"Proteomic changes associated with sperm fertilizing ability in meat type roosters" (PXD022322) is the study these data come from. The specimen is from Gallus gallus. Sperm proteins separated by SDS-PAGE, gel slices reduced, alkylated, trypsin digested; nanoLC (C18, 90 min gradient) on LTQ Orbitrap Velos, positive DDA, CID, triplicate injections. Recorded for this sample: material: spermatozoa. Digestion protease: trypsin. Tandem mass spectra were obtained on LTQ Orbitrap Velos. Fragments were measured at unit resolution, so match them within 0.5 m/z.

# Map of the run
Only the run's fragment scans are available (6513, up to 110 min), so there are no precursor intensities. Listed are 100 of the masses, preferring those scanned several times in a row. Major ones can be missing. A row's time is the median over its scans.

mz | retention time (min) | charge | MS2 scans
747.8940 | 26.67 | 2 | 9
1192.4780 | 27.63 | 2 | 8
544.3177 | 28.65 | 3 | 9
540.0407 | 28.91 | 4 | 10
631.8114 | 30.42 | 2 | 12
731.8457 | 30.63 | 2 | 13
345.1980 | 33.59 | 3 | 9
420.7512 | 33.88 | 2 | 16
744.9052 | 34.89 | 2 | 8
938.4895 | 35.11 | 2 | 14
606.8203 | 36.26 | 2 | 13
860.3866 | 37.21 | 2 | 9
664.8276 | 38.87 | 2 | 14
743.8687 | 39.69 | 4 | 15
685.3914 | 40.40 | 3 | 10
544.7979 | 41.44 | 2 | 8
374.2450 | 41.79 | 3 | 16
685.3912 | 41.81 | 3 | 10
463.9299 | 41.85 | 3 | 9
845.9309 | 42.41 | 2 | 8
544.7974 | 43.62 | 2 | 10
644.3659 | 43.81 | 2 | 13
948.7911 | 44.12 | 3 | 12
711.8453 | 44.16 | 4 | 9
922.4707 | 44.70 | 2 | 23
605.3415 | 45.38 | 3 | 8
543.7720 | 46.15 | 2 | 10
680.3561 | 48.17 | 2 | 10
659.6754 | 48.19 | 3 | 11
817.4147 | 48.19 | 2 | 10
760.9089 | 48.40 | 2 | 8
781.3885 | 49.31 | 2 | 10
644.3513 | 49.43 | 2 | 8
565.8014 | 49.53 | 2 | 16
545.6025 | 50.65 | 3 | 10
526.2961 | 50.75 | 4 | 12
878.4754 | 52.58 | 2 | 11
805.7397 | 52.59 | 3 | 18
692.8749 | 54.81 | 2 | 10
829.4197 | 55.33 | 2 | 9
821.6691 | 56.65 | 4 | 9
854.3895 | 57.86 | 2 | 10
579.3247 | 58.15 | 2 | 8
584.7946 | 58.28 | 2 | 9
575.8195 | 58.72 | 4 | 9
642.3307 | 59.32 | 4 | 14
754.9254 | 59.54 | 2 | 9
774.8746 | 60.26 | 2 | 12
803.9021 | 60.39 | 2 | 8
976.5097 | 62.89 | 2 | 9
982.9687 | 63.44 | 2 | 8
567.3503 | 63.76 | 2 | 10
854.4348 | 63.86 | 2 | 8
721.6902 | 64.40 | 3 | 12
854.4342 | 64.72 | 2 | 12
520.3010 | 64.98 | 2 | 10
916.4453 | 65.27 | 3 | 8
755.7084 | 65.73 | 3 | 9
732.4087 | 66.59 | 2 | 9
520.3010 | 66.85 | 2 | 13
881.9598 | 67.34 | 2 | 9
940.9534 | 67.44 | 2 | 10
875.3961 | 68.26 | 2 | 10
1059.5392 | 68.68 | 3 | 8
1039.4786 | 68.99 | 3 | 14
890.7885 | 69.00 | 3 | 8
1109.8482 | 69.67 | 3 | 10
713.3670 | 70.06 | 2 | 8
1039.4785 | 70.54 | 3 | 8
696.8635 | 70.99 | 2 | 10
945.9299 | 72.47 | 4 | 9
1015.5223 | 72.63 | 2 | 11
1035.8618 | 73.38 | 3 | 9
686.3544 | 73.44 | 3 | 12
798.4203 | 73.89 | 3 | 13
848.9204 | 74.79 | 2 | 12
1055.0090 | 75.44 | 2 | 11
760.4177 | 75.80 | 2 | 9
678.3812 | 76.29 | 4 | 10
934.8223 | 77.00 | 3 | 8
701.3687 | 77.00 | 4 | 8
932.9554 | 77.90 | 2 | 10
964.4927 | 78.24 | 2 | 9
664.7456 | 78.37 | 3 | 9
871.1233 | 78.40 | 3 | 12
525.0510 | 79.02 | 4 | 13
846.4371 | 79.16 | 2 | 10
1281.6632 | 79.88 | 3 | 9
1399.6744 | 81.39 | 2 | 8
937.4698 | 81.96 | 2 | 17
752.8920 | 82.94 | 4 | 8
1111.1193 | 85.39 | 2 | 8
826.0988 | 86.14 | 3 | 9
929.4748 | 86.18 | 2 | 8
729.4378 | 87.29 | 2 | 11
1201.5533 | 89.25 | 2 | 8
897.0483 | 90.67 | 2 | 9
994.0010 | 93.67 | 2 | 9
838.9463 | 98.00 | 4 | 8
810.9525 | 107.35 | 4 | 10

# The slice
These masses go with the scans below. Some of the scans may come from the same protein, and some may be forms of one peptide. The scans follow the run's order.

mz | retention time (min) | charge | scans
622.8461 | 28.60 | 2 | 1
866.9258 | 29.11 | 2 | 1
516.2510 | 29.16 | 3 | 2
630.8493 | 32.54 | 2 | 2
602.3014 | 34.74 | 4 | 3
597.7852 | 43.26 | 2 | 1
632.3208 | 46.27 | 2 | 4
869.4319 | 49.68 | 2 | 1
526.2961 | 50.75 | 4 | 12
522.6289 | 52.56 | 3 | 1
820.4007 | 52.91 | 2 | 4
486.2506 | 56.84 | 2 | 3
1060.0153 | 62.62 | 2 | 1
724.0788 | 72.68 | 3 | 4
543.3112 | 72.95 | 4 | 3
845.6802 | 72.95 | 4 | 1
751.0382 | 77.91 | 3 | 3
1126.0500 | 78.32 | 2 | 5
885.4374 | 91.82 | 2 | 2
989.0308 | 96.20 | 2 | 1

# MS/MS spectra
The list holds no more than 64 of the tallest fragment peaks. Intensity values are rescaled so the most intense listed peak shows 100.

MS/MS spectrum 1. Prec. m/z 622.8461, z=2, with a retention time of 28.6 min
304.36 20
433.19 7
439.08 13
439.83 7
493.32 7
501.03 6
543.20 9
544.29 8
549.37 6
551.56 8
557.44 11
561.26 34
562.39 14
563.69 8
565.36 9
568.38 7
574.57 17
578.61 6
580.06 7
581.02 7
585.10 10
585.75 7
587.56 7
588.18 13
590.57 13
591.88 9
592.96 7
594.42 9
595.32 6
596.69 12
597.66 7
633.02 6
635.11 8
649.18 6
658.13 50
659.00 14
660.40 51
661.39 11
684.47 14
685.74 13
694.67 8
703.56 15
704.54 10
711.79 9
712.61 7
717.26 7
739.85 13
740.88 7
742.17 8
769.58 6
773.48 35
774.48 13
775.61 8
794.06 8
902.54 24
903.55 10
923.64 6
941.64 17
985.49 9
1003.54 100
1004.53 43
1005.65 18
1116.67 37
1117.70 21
Rank 1: KITELVQEER
P(correct): 0.99
Source protein: NME/NM23 family member 8 (NME8, A0A1D5PUV4)
Identified fragments: 1003.54: y8; 660.40: y5; 1004.53: y8 M+1; 1116.67: y9; 773.48: y6; 561.26: y4; 902.54: y7; 1117.70: y9 M+1; 304.36: y2; 941.64: b8; 562.39: y4 M+1; 684.47: b6; 774.48: y6 M+1; 557.44: a5; 661.39: y5 M+1; 903.55: y7 M+1; 568.38: b5-NH3; 433.19: y3; 493.32: y8-H2O²⁺; 923.64: b8-H2O

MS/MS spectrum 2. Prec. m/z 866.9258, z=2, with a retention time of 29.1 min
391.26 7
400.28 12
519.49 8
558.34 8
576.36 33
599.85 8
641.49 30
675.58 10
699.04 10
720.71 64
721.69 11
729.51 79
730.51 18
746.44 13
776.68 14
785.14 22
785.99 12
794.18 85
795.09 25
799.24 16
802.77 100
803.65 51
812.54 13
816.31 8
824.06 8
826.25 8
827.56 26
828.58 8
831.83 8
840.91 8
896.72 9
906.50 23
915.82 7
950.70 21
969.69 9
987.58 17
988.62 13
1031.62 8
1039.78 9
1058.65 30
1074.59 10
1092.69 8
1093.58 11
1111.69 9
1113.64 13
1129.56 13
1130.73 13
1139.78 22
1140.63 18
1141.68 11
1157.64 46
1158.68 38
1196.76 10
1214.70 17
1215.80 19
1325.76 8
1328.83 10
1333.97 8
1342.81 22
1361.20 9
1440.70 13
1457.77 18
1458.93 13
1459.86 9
Rank 1: ENRIQWC[+57.0215]AVGKDEK
P(correct): 0.99
Source protein: Ovotransferrin (P02789)
Identified fragments: 802.77: y13²⁺; 794.18: b13²⁺; 729.51: b12²⁺ or y7-NH3; 1157.64: b9; 1158.68: b9 M+1; 576.36: y5; 641.49: b5; 1058.65: b8; 827.56: b6; 906.50: y8; 1342.81: b11; 1457.77: b12; 1214.70: b10; 987.58: b7; 1458.93: b12 M+1; 746.44: y7; 1440.70: b12-NH3; 988.62: b7 M+1; 400.28: b3; 675.58: y6; 1196.76: b10-H2O; 1074.59: y9-H2O; 828.58: b6 M+1; 1092.69: y9; 519.49: y4; 1325.76: b11-NH3; 1333.97: y11; 558.34: y5-H2O; 391.26: y3

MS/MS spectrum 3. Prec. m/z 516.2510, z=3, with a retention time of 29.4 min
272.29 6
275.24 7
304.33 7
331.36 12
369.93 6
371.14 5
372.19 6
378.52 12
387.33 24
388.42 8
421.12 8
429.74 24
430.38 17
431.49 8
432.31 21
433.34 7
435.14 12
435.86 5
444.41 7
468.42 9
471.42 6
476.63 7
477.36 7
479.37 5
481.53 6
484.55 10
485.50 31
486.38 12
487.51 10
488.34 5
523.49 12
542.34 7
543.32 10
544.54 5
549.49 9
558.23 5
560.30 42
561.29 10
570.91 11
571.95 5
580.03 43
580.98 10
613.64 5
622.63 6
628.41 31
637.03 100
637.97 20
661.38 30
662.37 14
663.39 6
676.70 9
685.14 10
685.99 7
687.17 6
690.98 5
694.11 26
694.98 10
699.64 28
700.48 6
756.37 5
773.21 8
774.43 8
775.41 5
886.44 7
Rank 1: C[+57.0215]NNLRDLTQQER
P(correct): 0.99
Source protein: Ovotransferrin (P02789)
Identified fragments: 637.03: y10²⁺; 580.03: y9²⁺; 560.30: y4; 485.50: b8-H2O²⁺; 661.38: y5; 694.11: y11²⁺; 387.33: b6²⁺; 432.31: y3; 662.37: y5 M+1; 331.36: y5²⁺; 523.49: y8²⁺; 561.29: y4 M+1; 543.32: y4-NH3; 549.49: b9-H2O²⁺; 774.43: y6; 433.34: y3 M+1; 275.24: b2; 304.33: y2; 542.34: y4-H2O; 886.44: b7

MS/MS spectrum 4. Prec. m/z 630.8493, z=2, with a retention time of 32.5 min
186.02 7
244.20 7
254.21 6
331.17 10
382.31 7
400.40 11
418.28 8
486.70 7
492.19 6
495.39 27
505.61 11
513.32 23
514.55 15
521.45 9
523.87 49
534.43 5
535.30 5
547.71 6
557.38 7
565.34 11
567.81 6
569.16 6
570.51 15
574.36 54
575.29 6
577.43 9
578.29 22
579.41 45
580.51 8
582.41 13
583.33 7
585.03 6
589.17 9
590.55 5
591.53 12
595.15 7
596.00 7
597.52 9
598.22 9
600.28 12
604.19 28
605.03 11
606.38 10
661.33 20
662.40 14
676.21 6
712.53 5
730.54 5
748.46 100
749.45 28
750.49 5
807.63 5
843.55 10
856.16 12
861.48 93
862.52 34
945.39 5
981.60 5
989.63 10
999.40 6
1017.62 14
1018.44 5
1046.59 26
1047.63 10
Rank 1: LTGKLSGWSSPK
P(correct): 0.99
Source protein: Aconitate hydratase, mitochondrial (ACO2, Q8AYI3)
Identified fragments: 748.46: y7; 861.48: y8; 574.36: y11²⁺; 523.87: y10²⁺; 862.52: y8 M+1; 749.45: y7 M+1; 604.19: y5; 495.39: b5-H2O or y9²⁺; 1046.59: y10; 513.32: b5; 661.33: y6; 1017.62: b10; 582.41: b6-H2O; 600.28: b6; 605.03: y5 M+1; 400.40: b4; 1047.63: y10 M+1; 989.63: y9; 843.55: b8; 331.17: y3; 418.28: y4; 382.31: b4-H2O; 254.21: b3-H2O; 1018.44: b10 M+1

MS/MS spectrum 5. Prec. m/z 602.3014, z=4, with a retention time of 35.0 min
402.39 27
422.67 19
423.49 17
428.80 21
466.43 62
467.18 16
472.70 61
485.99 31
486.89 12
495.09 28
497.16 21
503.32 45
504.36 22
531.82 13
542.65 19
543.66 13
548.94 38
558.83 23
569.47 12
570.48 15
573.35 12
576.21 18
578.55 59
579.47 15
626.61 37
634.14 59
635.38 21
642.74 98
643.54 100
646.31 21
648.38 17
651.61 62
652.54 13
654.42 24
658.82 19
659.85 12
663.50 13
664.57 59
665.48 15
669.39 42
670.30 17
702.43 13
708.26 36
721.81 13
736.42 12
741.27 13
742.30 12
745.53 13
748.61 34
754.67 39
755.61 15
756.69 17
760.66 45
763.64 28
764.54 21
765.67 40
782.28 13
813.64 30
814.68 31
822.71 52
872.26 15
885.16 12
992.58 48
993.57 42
Rank 1: KGTEFTVNDLQGKTSC[+57.0215]HTGLGR
P(correct): 0.99
Source protein: Ovotransferrin (P02789)
Identified fragments: 651.61: y12²⁺; 472.70: y13³⁺; 664.57: b6 or y18³⁺; 822.71: y15²⁺; 992.58: b9; 503.32: y5; 760.66: b14²⁺; 669.39: b18³⁺; 765.67: y14²⁺; 548.94: y15³⁺; 708.26: y13²⁺; 495.09: y9²⁺; 763.64: b7; 402.39: y4; 497.16: b9²⁺; 872.26: y16²⁺; 745.53: b7-H2O

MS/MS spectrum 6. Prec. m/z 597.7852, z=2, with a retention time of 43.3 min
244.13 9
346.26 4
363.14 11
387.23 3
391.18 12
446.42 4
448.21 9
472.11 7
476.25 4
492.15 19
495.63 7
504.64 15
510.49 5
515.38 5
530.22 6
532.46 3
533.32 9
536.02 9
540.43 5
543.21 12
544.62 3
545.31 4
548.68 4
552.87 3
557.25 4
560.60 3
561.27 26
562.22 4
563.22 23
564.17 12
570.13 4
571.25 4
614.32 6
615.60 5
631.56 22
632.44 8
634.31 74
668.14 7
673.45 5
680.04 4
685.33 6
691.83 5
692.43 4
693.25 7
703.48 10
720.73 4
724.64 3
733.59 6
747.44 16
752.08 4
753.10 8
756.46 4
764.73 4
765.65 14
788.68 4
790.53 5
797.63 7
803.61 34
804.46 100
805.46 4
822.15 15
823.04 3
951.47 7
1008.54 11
Rank 1: DAGFGIAASEEK
P(correct): 0.99
Source protein: NME/NM23 family member 8 (NME8, A0A1D5PUV4)
Identified fragments: 804.46: y8; 634.31: y6; 561.27: b6; 563.22: y5; 492.15: y4; 747.44: y7; 504.64: y10²⁺; 391.18: b4; 543.21: b6-H2O; 363.14: a4; 1008.54: y10; 703.48: b8; 533.32: a6; 244.13: b3; 448.21: b5; 951.47: y9; 614.32: b7-H2O; 685.33: b8-H2O; 790.53: b9; 476.25: y9²⁺; 545.31: y5-H2O; 805.46: y8 M+1; 562.22: b6 M+1; 387.23: y3-H2O

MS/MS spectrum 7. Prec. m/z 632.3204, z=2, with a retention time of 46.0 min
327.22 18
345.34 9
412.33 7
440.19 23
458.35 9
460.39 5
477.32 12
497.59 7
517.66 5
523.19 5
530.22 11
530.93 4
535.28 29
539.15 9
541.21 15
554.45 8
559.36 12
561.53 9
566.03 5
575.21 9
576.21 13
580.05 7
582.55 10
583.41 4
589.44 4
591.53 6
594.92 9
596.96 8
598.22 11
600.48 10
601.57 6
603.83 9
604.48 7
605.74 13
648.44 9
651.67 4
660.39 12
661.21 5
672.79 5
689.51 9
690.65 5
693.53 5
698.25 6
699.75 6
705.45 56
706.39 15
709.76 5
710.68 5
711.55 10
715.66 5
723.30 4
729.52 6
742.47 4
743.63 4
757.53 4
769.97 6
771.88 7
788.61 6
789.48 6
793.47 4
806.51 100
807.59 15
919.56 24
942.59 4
Rank 1: DAGTITGLNVM[+15.9949]R
P(correct): 0.99
Source protein: Heat shock 70 kDa protein (P08106)
Identified fragments: 806.51: y7; 705.45: y6; 535.28: y4; 919.56: y8; 440.19: b5-H2O; 327.22: b4-H2O; 706.39: y6 M+1; 807.59: y7 M+1; 559.36: b6; 345.34: b4; 648.44: y5; 458.35: b5; 729.52: b8; 942.59: b10

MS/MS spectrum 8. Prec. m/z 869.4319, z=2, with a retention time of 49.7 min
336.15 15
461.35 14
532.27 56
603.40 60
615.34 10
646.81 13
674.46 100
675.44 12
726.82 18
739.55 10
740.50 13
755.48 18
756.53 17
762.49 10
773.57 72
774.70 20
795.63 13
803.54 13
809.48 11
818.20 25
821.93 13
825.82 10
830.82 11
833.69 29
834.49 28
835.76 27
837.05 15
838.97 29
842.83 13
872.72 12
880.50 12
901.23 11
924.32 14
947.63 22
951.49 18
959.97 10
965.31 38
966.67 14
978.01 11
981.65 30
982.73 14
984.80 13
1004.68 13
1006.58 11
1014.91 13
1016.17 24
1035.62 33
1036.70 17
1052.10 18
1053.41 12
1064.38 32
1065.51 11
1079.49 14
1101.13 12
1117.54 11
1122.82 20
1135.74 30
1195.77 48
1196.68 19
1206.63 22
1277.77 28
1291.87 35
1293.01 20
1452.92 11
Rank 1: AIETQC[+57.0215]YVVAAAQTGR
P(correct): 0.99
Source protein: Deaminated glutathione amidase (LOC121106470, A0A8V1AH26)
Identified fragments: 674.46: y7; 773.57: y8; 603.40: y6; 532.27: y5; 1195.77: y11; 965.31: b8; 1035.62: y10; 1064.38: b9; 1135.74: b10; 1277.77: b12; 947.63: b8-H2O; 1206.63: b11; 774.70: y8 M+1; 1196.68: y11 M+1; 755.48: y8-H2O; 1036.70: y10 M+1; 461.35: y4; 872.72: y9; 1065.51: b9 M+1; 1117.54: b10-H2O

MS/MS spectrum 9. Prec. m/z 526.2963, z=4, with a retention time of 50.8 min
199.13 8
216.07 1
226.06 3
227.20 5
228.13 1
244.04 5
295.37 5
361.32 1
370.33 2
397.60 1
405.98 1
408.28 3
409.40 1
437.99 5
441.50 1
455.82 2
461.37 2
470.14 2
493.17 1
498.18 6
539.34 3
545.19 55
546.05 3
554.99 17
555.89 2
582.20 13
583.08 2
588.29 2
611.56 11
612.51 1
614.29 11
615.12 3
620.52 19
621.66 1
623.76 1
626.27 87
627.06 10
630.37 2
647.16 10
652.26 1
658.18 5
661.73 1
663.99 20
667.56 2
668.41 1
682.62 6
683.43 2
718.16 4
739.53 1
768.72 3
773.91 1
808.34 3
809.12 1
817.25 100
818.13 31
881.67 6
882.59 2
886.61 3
Rank 1: IINEPTAAAIAYGLDKKGTR
P(correct): 0.99
Source protein: Heat shock 70 kDa protein (P08106)
Identified fragments: 817.25: y16²⁺; 626.27: y18³⁺; 545.19: y16³⁺; 663.99: y19³⁺; 554.99: y10²⁺; 582.20: y17-H2O³⁺; 611.56: y11²⁺; 647.16: y12²⁺; 199.13: a2; 682.62: y13²⁺; 227.20: b2; 295.37: y5²⁺; 437.99: y8²⁺; 718.16: y14²⁺; 768.72: y15²⁺

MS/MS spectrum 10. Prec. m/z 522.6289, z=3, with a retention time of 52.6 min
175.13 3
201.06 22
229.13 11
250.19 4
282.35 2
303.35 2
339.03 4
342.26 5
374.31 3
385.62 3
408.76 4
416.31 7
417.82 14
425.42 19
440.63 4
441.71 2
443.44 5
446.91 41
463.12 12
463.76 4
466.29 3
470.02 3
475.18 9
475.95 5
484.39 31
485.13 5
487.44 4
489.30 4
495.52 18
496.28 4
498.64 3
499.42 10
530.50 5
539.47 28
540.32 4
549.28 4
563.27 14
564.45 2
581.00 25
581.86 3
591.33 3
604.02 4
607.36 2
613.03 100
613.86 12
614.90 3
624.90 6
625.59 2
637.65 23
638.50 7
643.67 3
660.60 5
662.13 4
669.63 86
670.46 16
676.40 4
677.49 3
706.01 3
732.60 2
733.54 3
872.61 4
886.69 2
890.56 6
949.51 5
Rank 1: DLLFKDSAIM[+15.9949]LKR
P(correct): 0.99
Source protein: Ovotransferrin (P02789)
Identified fragments: 613.03: y10²⁺; 669.63: y11²⁺; 446.91: y11³⁺; 484.39: y12³⁺; 539.47: y9²⁺; 201.06: a2; 417.82: y7²⁺; 563.27: y4; 229.13: b2; 475.18: y8²⁺; 416.31: y3; 890.56: b8; 949.51: y8; 342.26: b3; 676.40: y5; 489.30: b4; 175.13: y1; 374.31: y6²⁺; 303.35: y2; 564.45: y4 M+1

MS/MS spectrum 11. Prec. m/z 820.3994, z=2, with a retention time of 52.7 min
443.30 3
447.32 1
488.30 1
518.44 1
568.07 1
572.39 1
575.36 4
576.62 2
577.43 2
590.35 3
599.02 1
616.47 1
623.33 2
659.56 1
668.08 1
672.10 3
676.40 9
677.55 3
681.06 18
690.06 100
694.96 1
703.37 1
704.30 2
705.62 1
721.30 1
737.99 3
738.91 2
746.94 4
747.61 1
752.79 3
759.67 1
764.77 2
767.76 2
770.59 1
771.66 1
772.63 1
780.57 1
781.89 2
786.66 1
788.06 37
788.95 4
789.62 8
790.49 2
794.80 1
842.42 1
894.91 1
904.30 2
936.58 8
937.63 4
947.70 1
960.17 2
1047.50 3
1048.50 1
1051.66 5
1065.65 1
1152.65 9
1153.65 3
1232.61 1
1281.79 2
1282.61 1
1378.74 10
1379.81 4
Rank 1: FNPETDFLTGADGKK
P(correct): 0.99
Source protein: Aconitate hydratase, mitochondrial (ACO2, Q8AYI3)
Identified fragments: 690.06: y13²⁺; 681.06: y13-H2O²⁺; 1378.74: y13; 1152.65: y11; 676.40: y7; 789.62: y8; 936.58: y9; 1051.66: y10; 575.36: y6; 937.63: y9 M+1; 746.94: y14²⁺; 1379.81: y13 M+1; 1153.65: y11 M+1; 737.99: y14-H2O²⁺; 1047.50: b9-H2O; 677.55: y7 M+1; 704.30: b6; 790.49: y8 M+1; 1281.79: y12; 1282.61: y12 M+1

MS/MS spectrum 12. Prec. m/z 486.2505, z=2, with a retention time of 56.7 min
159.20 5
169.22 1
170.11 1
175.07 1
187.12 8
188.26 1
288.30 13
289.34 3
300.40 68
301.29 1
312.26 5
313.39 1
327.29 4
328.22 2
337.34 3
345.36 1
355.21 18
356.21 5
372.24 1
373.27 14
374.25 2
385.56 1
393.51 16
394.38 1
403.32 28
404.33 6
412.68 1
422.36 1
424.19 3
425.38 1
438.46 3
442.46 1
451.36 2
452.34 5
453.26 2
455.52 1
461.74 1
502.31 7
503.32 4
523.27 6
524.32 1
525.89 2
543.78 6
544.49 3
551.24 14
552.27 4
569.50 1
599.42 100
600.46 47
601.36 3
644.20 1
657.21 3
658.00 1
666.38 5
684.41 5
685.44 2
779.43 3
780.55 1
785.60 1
Rank 1: EGWPVDIR
P(correct): 0.99
Source protein: Aconitate hydratase, mitochondrial (ACO2, Q8AYI3)
Identified fragments: 599.42: y5; 300.40: y5²⁺; 600.46: y5 M+1; 403.32: y3; 355.21: b3-H2O; 393.51: y6²⁺; 551.24: b5-H2O; 373.27: b3; 288.30: y2; 187.12: b2; 502.31: y4; 404.33: y3 M+1; 666.38: b6-H2O; 452.34: b4-H2O; 684.41: b6; 552.27: b5-H2O M+1; 779.43: b7-H2O; 685.44: b6 M+1; 374.25: b3 M+1; 453.26: b4-H2O M+1; 780.55: b7-H2O M+1

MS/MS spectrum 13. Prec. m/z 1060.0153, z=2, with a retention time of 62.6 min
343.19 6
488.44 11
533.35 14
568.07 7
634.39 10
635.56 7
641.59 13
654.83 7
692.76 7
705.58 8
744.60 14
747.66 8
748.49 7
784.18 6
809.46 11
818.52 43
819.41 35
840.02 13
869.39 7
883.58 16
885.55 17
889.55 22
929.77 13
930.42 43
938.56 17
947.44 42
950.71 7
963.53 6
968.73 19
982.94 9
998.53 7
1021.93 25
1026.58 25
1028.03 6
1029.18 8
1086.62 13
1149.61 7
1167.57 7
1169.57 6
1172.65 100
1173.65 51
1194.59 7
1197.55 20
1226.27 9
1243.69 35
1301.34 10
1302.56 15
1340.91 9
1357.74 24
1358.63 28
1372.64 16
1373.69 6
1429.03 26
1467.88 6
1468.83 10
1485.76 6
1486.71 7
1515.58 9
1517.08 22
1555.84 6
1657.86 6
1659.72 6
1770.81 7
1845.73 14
Rank 1: AIM[+15.9949]QSGSANAPWAAITASEAR
P(correct): 0.99
Source protein: Carboxylic ester hydrolase (BCHE, A0A8V0X1T8)
Identified fragments: 1172.65: y11; 1173.65: y11 M+1; 818.52: y8; 930.42: b10-NH3; 947.44: b10; 1243.69: y12; 1026.58: b11-H2O; 1357.74: y13; 889.55: y9; 885.55: y18-H2O²⁺; 1372.64: b14; 533.35: y5; 1468.83: b15-NH3; 634.39: y6; 1770.81: y18-NH3; 1486.71: b15 M+1; 1659.72: y17; 1555.84: y16-NH3; 1373.69: b14 M+1; 1657.86: b17; 1467.88: b15-H2O; 1485.76: b15

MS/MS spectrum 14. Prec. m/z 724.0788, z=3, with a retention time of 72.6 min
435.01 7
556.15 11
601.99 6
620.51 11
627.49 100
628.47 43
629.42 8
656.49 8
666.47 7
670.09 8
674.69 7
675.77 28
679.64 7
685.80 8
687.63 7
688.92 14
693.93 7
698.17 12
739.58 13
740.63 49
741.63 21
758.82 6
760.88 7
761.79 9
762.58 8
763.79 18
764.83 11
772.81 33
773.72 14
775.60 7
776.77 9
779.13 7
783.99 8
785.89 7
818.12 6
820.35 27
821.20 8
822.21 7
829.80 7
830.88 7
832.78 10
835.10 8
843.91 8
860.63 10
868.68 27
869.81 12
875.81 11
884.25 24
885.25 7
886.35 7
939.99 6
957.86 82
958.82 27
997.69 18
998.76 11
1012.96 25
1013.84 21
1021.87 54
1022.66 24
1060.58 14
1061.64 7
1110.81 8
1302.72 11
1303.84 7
Rank 1: KQFQSQLAELEKLPEILR
P(correct): 0.99
Source protein: Outer dense fiber protein 2 (ODF2, Q5ZKK5)
Identified fragments: 627.49: y5; 957.86: y16²⁺; 1021.87: y17²⁺; 740.63: y6; 628.47: y5 M+1; 772.81: b13²⁺; 868.68: y7; 820.35: y14²⁺; 884.25: y15²⁺; 741.63: y6 M+1; 997.69: y8; 1060.58: b9; 869.81: y7 M+1; 620.51: y10²⁺; 1302.72: b11; 556.15: y9²⁺; 860.63: b7; 776.77: y13²⁺; 1110.81: y9; 1303.84: b11 M+1; 1061.64: b9 M+1; 435.01: y7²⁺

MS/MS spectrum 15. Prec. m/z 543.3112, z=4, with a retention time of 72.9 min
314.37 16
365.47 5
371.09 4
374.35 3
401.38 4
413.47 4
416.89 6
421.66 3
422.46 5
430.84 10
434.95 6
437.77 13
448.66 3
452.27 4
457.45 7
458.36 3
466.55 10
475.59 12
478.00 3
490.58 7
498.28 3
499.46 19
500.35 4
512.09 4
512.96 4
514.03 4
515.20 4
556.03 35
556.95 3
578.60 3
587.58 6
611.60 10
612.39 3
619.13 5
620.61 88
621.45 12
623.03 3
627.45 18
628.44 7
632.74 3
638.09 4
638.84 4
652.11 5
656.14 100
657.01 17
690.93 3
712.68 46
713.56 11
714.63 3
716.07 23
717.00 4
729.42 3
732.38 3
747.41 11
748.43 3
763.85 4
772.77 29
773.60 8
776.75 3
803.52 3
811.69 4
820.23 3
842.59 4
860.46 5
Same neutral mass as scan 14, in a different charge state and at about the same time. The peaks in common include scan 14's b7, b13²⁺, y5, y9²⁺ and y10²⁺.
Rank 1: KQFQSQLAELEKLPEILR
P(correct): 0.99
Source protein: Outer dense fiber protein 2 (ODF2, Q5ZKK5)
Identified fragments: 656.14: y11²⁺; 620.61: y10²⁺; 712.68: y12²⁺; 556.03: y9²⁺; 772.77: b13²⁺; 716.07: b12²⁺; 499.46: y8²⁺; 627.45: y5; 314.37: y5²⁺; 437.77: y11³⁺; 475.59: y12³⁺; 747.41: b6; 611.60: y10-H2O²⁺; 430.84: b7²⁺; 466.55: b8²⁺; 628.44: y5 M+1; 860.46: b7; 401.38: y3; 748.43: b6 M+1

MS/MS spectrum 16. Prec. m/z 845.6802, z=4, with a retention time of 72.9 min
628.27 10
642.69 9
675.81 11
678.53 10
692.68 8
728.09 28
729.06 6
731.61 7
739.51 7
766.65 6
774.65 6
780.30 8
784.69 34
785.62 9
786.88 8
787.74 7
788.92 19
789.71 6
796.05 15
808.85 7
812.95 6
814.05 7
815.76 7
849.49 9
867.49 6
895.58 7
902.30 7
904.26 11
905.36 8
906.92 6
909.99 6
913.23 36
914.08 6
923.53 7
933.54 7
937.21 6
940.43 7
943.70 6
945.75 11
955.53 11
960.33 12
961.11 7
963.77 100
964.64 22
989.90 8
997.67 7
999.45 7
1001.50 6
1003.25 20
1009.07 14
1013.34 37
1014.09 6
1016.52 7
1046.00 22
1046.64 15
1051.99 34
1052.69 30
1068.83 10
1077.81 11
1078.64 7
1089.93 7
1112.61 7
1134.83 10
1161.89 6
Rank 1: LLEEQKEELNEVTQELAESEHENTLLRR
P(correct): 0.99
Source protein: Outer dense fiber protein 2 (ODF2, Q5ZKK5)
Identified fragments: 963.77: y16²⁺ or b16²⁺; 1013.34: y17²⁺; 913.23: y15²⁺; 1051.99: y26³⁺; 784.69: y13²⁺; 728.09: b12²⁺ or y12²⁺; 1009.07: y25³⁺; 1077.81: y18²⁺; 675.81: y17³⁺; 1134.83: y19²⁺; 678.53: b11²⁺; 999.45: b8; 1112.61: b9

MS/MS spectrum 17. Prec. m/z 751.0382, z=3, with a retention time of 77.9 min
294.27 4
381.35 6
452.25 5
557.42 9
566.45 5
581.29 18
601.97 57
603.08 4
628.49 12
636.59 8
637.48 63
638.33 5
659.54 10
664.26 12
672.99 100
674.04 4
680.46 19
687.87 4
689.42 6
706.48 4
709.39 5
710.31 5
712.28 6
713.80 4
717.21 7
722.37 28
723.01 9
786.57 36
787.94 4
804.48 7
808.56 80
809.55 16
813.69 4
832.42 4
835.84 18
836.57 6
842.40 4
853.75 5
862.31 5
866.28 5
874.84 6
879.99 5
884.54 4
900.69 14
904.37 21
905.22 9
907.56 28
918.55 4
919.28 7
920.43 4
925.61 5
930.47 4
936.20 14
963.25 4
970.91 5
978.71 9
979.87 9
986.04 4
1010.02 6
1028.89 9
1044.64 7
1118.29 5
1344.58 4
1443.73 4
Rank 1: LTSLNC[+57.0215]DPTEAAAVGAVEASFK
P(correct): 0.99
Source protein: Pyruvate kinase (PKLR, A0A8V0ZG96)
Identified fragments: 672.99: b13²⁺; 808.56: y8; 637.48: b12²⁺; 601.97: b11²⁺; 786.57: b16²⁺; 722.37: b14²⁺; 907.56: y9; 680.46: y6; 835.84: b17²⁺; 581.29: y5; 809.55: y8 M+1; 900.69: b18²⁺; 936.20: b19²⁺; 628.49: b12-H2O²⁺; 979.87: b20²⁺; 978.71: y10; 919.28: y18²⁺; 804.48: b7; 689.42: b6; 381.35: y3; 452.25: y4; 862.31: y17²⁺; 294.27: y2; 884.54: b8-NH3; 1344.58: b13; 1443.73: b14

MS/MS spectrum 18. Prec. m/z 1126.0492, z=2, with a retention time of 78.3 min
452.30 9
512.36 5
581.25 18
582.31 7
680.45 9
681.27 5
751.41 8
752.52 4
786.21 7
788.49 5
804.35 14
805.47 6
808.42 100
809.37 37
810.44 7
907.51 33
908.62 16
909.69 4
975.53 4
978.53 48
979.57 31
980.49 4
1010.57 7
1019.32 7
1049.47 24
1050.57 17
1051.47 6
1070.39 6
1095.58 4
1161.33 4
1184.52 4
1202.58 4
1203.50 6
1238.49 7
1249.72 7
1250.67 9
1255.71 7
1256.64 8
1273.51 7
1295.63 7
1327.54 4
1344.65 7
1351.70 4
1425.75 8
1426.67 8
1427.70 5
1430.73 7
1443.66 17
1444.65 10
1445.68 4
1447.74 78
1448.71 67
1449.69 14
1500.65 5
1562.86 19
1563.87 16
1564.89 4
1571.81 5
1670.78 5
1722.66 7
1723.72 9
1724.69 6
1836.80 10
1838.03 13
The same neutral mass as scan 17, at another charge and at about the same time. Recurring here: scan 17's b13, b14, y4, y5, y6, y8, y9 and y10.
Rank 1: LTSLNC[+57.0215]DPTEAAAVGAVEASFK
P(correct): 0.99
Source protein: Pyruvate kinase (PKLR, A0A8V0ZG96)
Identified fragments: 808.42: y8; 1447.74: y15; 1448.71: y15 M+1; 978.53: y10; 809.37: y8 M+1; 907.51: y9; 979.57: y10 M+1; 1049.47: y11; 1562.86: y16; 581.25: y5; 1050.57: y11 M+1; 1443.66: b14; 908.62: y9 M+1; 1563.87: y16 M+1; 804.35: b7; 1836.80: y18; 1444.65: b14 M+1; 452.30: y4; 1723.72: y17 M+1; 680.45: y6; 1426.67: b14-NH3; 1256.64: b12-NH3; 1425.75: b14-H2O; 751.41: y7; 786.21: b7-H2O; 1430.73: y15-NH3; 582.31: y5 M+1; 1255.71: b12-H2O; 1722.66: y17; 1249.72: y13; 1273.51: b12; 1344.65: b13; 805.47: b7 M+1; 512.36: b5-NH3; 1670.78: b17; 1571.81: b16; 1427.70: b14-NH3 M+1; 1500.65: b15; 975.53: y19²⁺; 1202.58: b11; 752.52: y7 M+1; 1327.54: b13-NH3; 1184.52: b11-H2O

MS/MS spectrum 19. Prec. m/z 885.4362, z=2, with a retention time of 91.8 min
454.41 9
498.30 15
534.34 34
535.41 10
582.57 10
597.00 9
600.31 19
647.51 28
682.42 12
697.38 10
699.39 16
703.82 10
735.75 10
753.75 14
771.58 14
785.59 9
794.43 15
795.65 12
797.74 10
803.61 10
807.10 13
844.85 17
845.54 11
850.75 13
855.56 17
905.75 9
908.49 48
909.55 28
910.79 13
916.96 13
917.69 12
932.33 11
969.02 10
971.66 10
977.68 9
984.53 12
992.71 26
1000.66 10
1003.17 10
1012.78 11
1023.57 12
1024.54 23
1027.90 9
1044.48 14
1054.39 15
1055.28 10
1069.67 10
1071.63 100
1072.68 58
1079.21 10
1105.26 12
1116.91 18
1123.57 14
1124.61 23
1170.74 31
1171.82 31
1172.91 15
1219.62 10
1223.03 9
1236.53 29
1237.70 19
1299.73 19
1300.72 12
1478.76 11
Rank 1: DINQEVYNFLSTAGAK
P(correct): 0.99
Source protein: Aconitate hydratase, mitochondrial (ACO2, Q8AYI3)
Identified fragments: 1071.63: y10; 1072.68: y10 M+1; 908.49: y9; 534.34: y6; 1170.74: y11; 1236.53: b10; 909.55: y9 M+1; 647.51: y7; 1299.73: y12; 600.31: b5; 1237.70: b10 M+1; 699.39: b6; 794.43: y8; 1123.57: b9; 771.58: y14²⁺; 682.42: b6-NH3; 1300.72: y12 M+1; 1478.76: b13-NH3; 1219.62: b10-NH3; 535.41: y6 M+1

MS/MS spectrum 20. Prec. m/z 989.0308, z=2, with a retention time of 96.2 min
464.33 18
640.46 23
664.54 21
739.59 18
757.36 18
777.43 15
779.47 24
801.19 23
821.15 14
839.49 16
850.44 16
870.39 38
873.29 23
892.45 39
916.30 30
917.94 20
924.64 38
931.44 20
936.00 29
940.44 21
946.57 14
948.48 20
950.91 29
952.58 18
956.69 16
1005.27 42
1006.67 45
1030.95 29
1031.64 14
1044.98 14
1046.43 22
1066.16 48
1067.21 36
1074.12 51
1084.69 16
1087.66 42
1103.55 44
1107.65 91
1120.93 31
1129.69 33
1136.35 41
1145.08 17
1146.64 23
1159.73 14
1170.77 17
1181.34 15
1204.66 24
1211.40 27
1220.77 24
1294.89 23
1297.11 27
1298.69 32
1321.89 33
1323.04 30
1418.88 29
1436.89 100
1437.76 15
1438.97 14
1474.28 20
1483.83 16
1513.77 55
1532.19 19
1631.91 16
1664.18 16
Rank 1: AIENIDTLTNLDSLFLGK
P(correct): 0.99
Source protein: Protein phosphatase 1 regulatory subunit 7 (PPP1R7, A0A1D5P8C5)
Identified fragments: 1436.89: y13; 1107.65: y10; 1513.77: b14; 1006.67: y9; 892.45: y8; 870.39: b8; 1321.89: y12; 1323.04: y12 M+1; 1418.88: y13-H2O; 1220.77: y11; 779.47: y7; 664.54: y6; 464.33: y4; 757.36: b7; 739.59: b7-H2O; 1664.18: y15; 1437.76: y13 M+1

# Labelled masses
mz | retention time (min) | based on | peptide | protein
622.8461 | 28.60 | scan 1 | KITELVQEER | NME8
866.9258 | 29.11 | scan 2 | ENRIQWC[+57.0215]AVGKDEK | Ovotransferrin (P02789)
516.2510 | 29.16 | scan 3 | C[+57.0215]NNLRDLTQQER | Ovotransferrin (P02789)
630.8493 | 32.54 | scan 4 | LTGKLSGWSSPK | ACO2
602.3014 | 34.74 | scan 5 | KGTEFTVNDLQGKTSC[+57.0215]HTGLGR | Ovotransferrin (P02789)
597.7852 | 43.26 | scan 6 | DAGFGIAASEEK | NME8
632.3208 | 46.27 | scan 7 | DAGTITGLNVM[+15.9949]R | Heat shock 70 kDa protein (P08106)
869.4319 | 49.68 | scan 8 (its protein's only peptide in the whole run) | AIETQC[+57.0215]YVVAAAQTGR | Deaminated glutathione amidase (A0A8V1AH26) (rests on one peptide)
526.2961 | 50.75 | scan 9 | IINEPTAAAIAYGLDKKGTR | Heat shock 70 kDa protein (P08106)
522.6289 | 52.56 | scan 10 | DLLFKDSAIM[+15.9949]LKR | Ovotransferrin (P02789)
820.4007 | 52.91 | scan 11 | FNPETDFLTGADGKK | ACO2
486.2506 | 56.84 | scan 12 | EGWPVDIR | ACO2
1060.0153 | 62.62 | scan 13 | AIM[+15.9949]QSGSANAPWAAITASEAR | BCHE
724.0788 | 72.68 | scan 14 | KQFQSQLAELEKLPEILR | ODF2
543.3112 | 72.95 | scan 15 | KQFQSQLAELEKLPEILR | ODF2
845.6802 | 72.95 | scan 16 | LLEEQKEELNEVTQELAESEHENTLLRR | ODF2
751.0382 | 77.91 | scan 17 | LTSLNC[+57.0215]DPTEAAAVGAVEASFK | PKLR
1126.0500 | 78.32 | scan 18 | LTSLNC[+57.0215]DPTEAAAVGAVEASFK | PKLR
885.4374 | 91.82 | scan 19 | DINQEVYNFLSTAGAK | ACO2
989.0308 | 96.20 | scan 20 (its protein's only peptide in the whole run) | AIENIDTLTNLDSLFLGK | PPP1R7 (rests on one peptide)

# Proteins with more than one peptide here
- Scans 1 and 6: 2 peptides of NME/NM23 family member 8 (NME8, A0A1D5PUV4). These scans cover residues 109-118 and 183-194 of its 579 residues.
- Scans 2, 3, 5 and 10: 4 peptides of Ovotransferrin (P02789). These scans cover residues 39-50, 119-140, 316-328 and 361-374 of its 705 residues.
- Scans 4, 11, 12 and 19: 4 peptides of Aconitate hydratase, mitochondrial (ACO2, Q8AYI3). These scans cover residues 147-162, 236-247, 373-380 and 509-523 of its 785 residues.
- Scans 7 and 9: 2 peptides of Heat shock 70 kDa protein (P08106). These scans cover residues 161-192 of its 634 residues.
- Scans 14, 15 and 16: 2 peptides of Outer dense fiber protein 2 (ODF2, Q5ZKK5). These scans cover residues 151-178 and 585-602 of its 822 residues.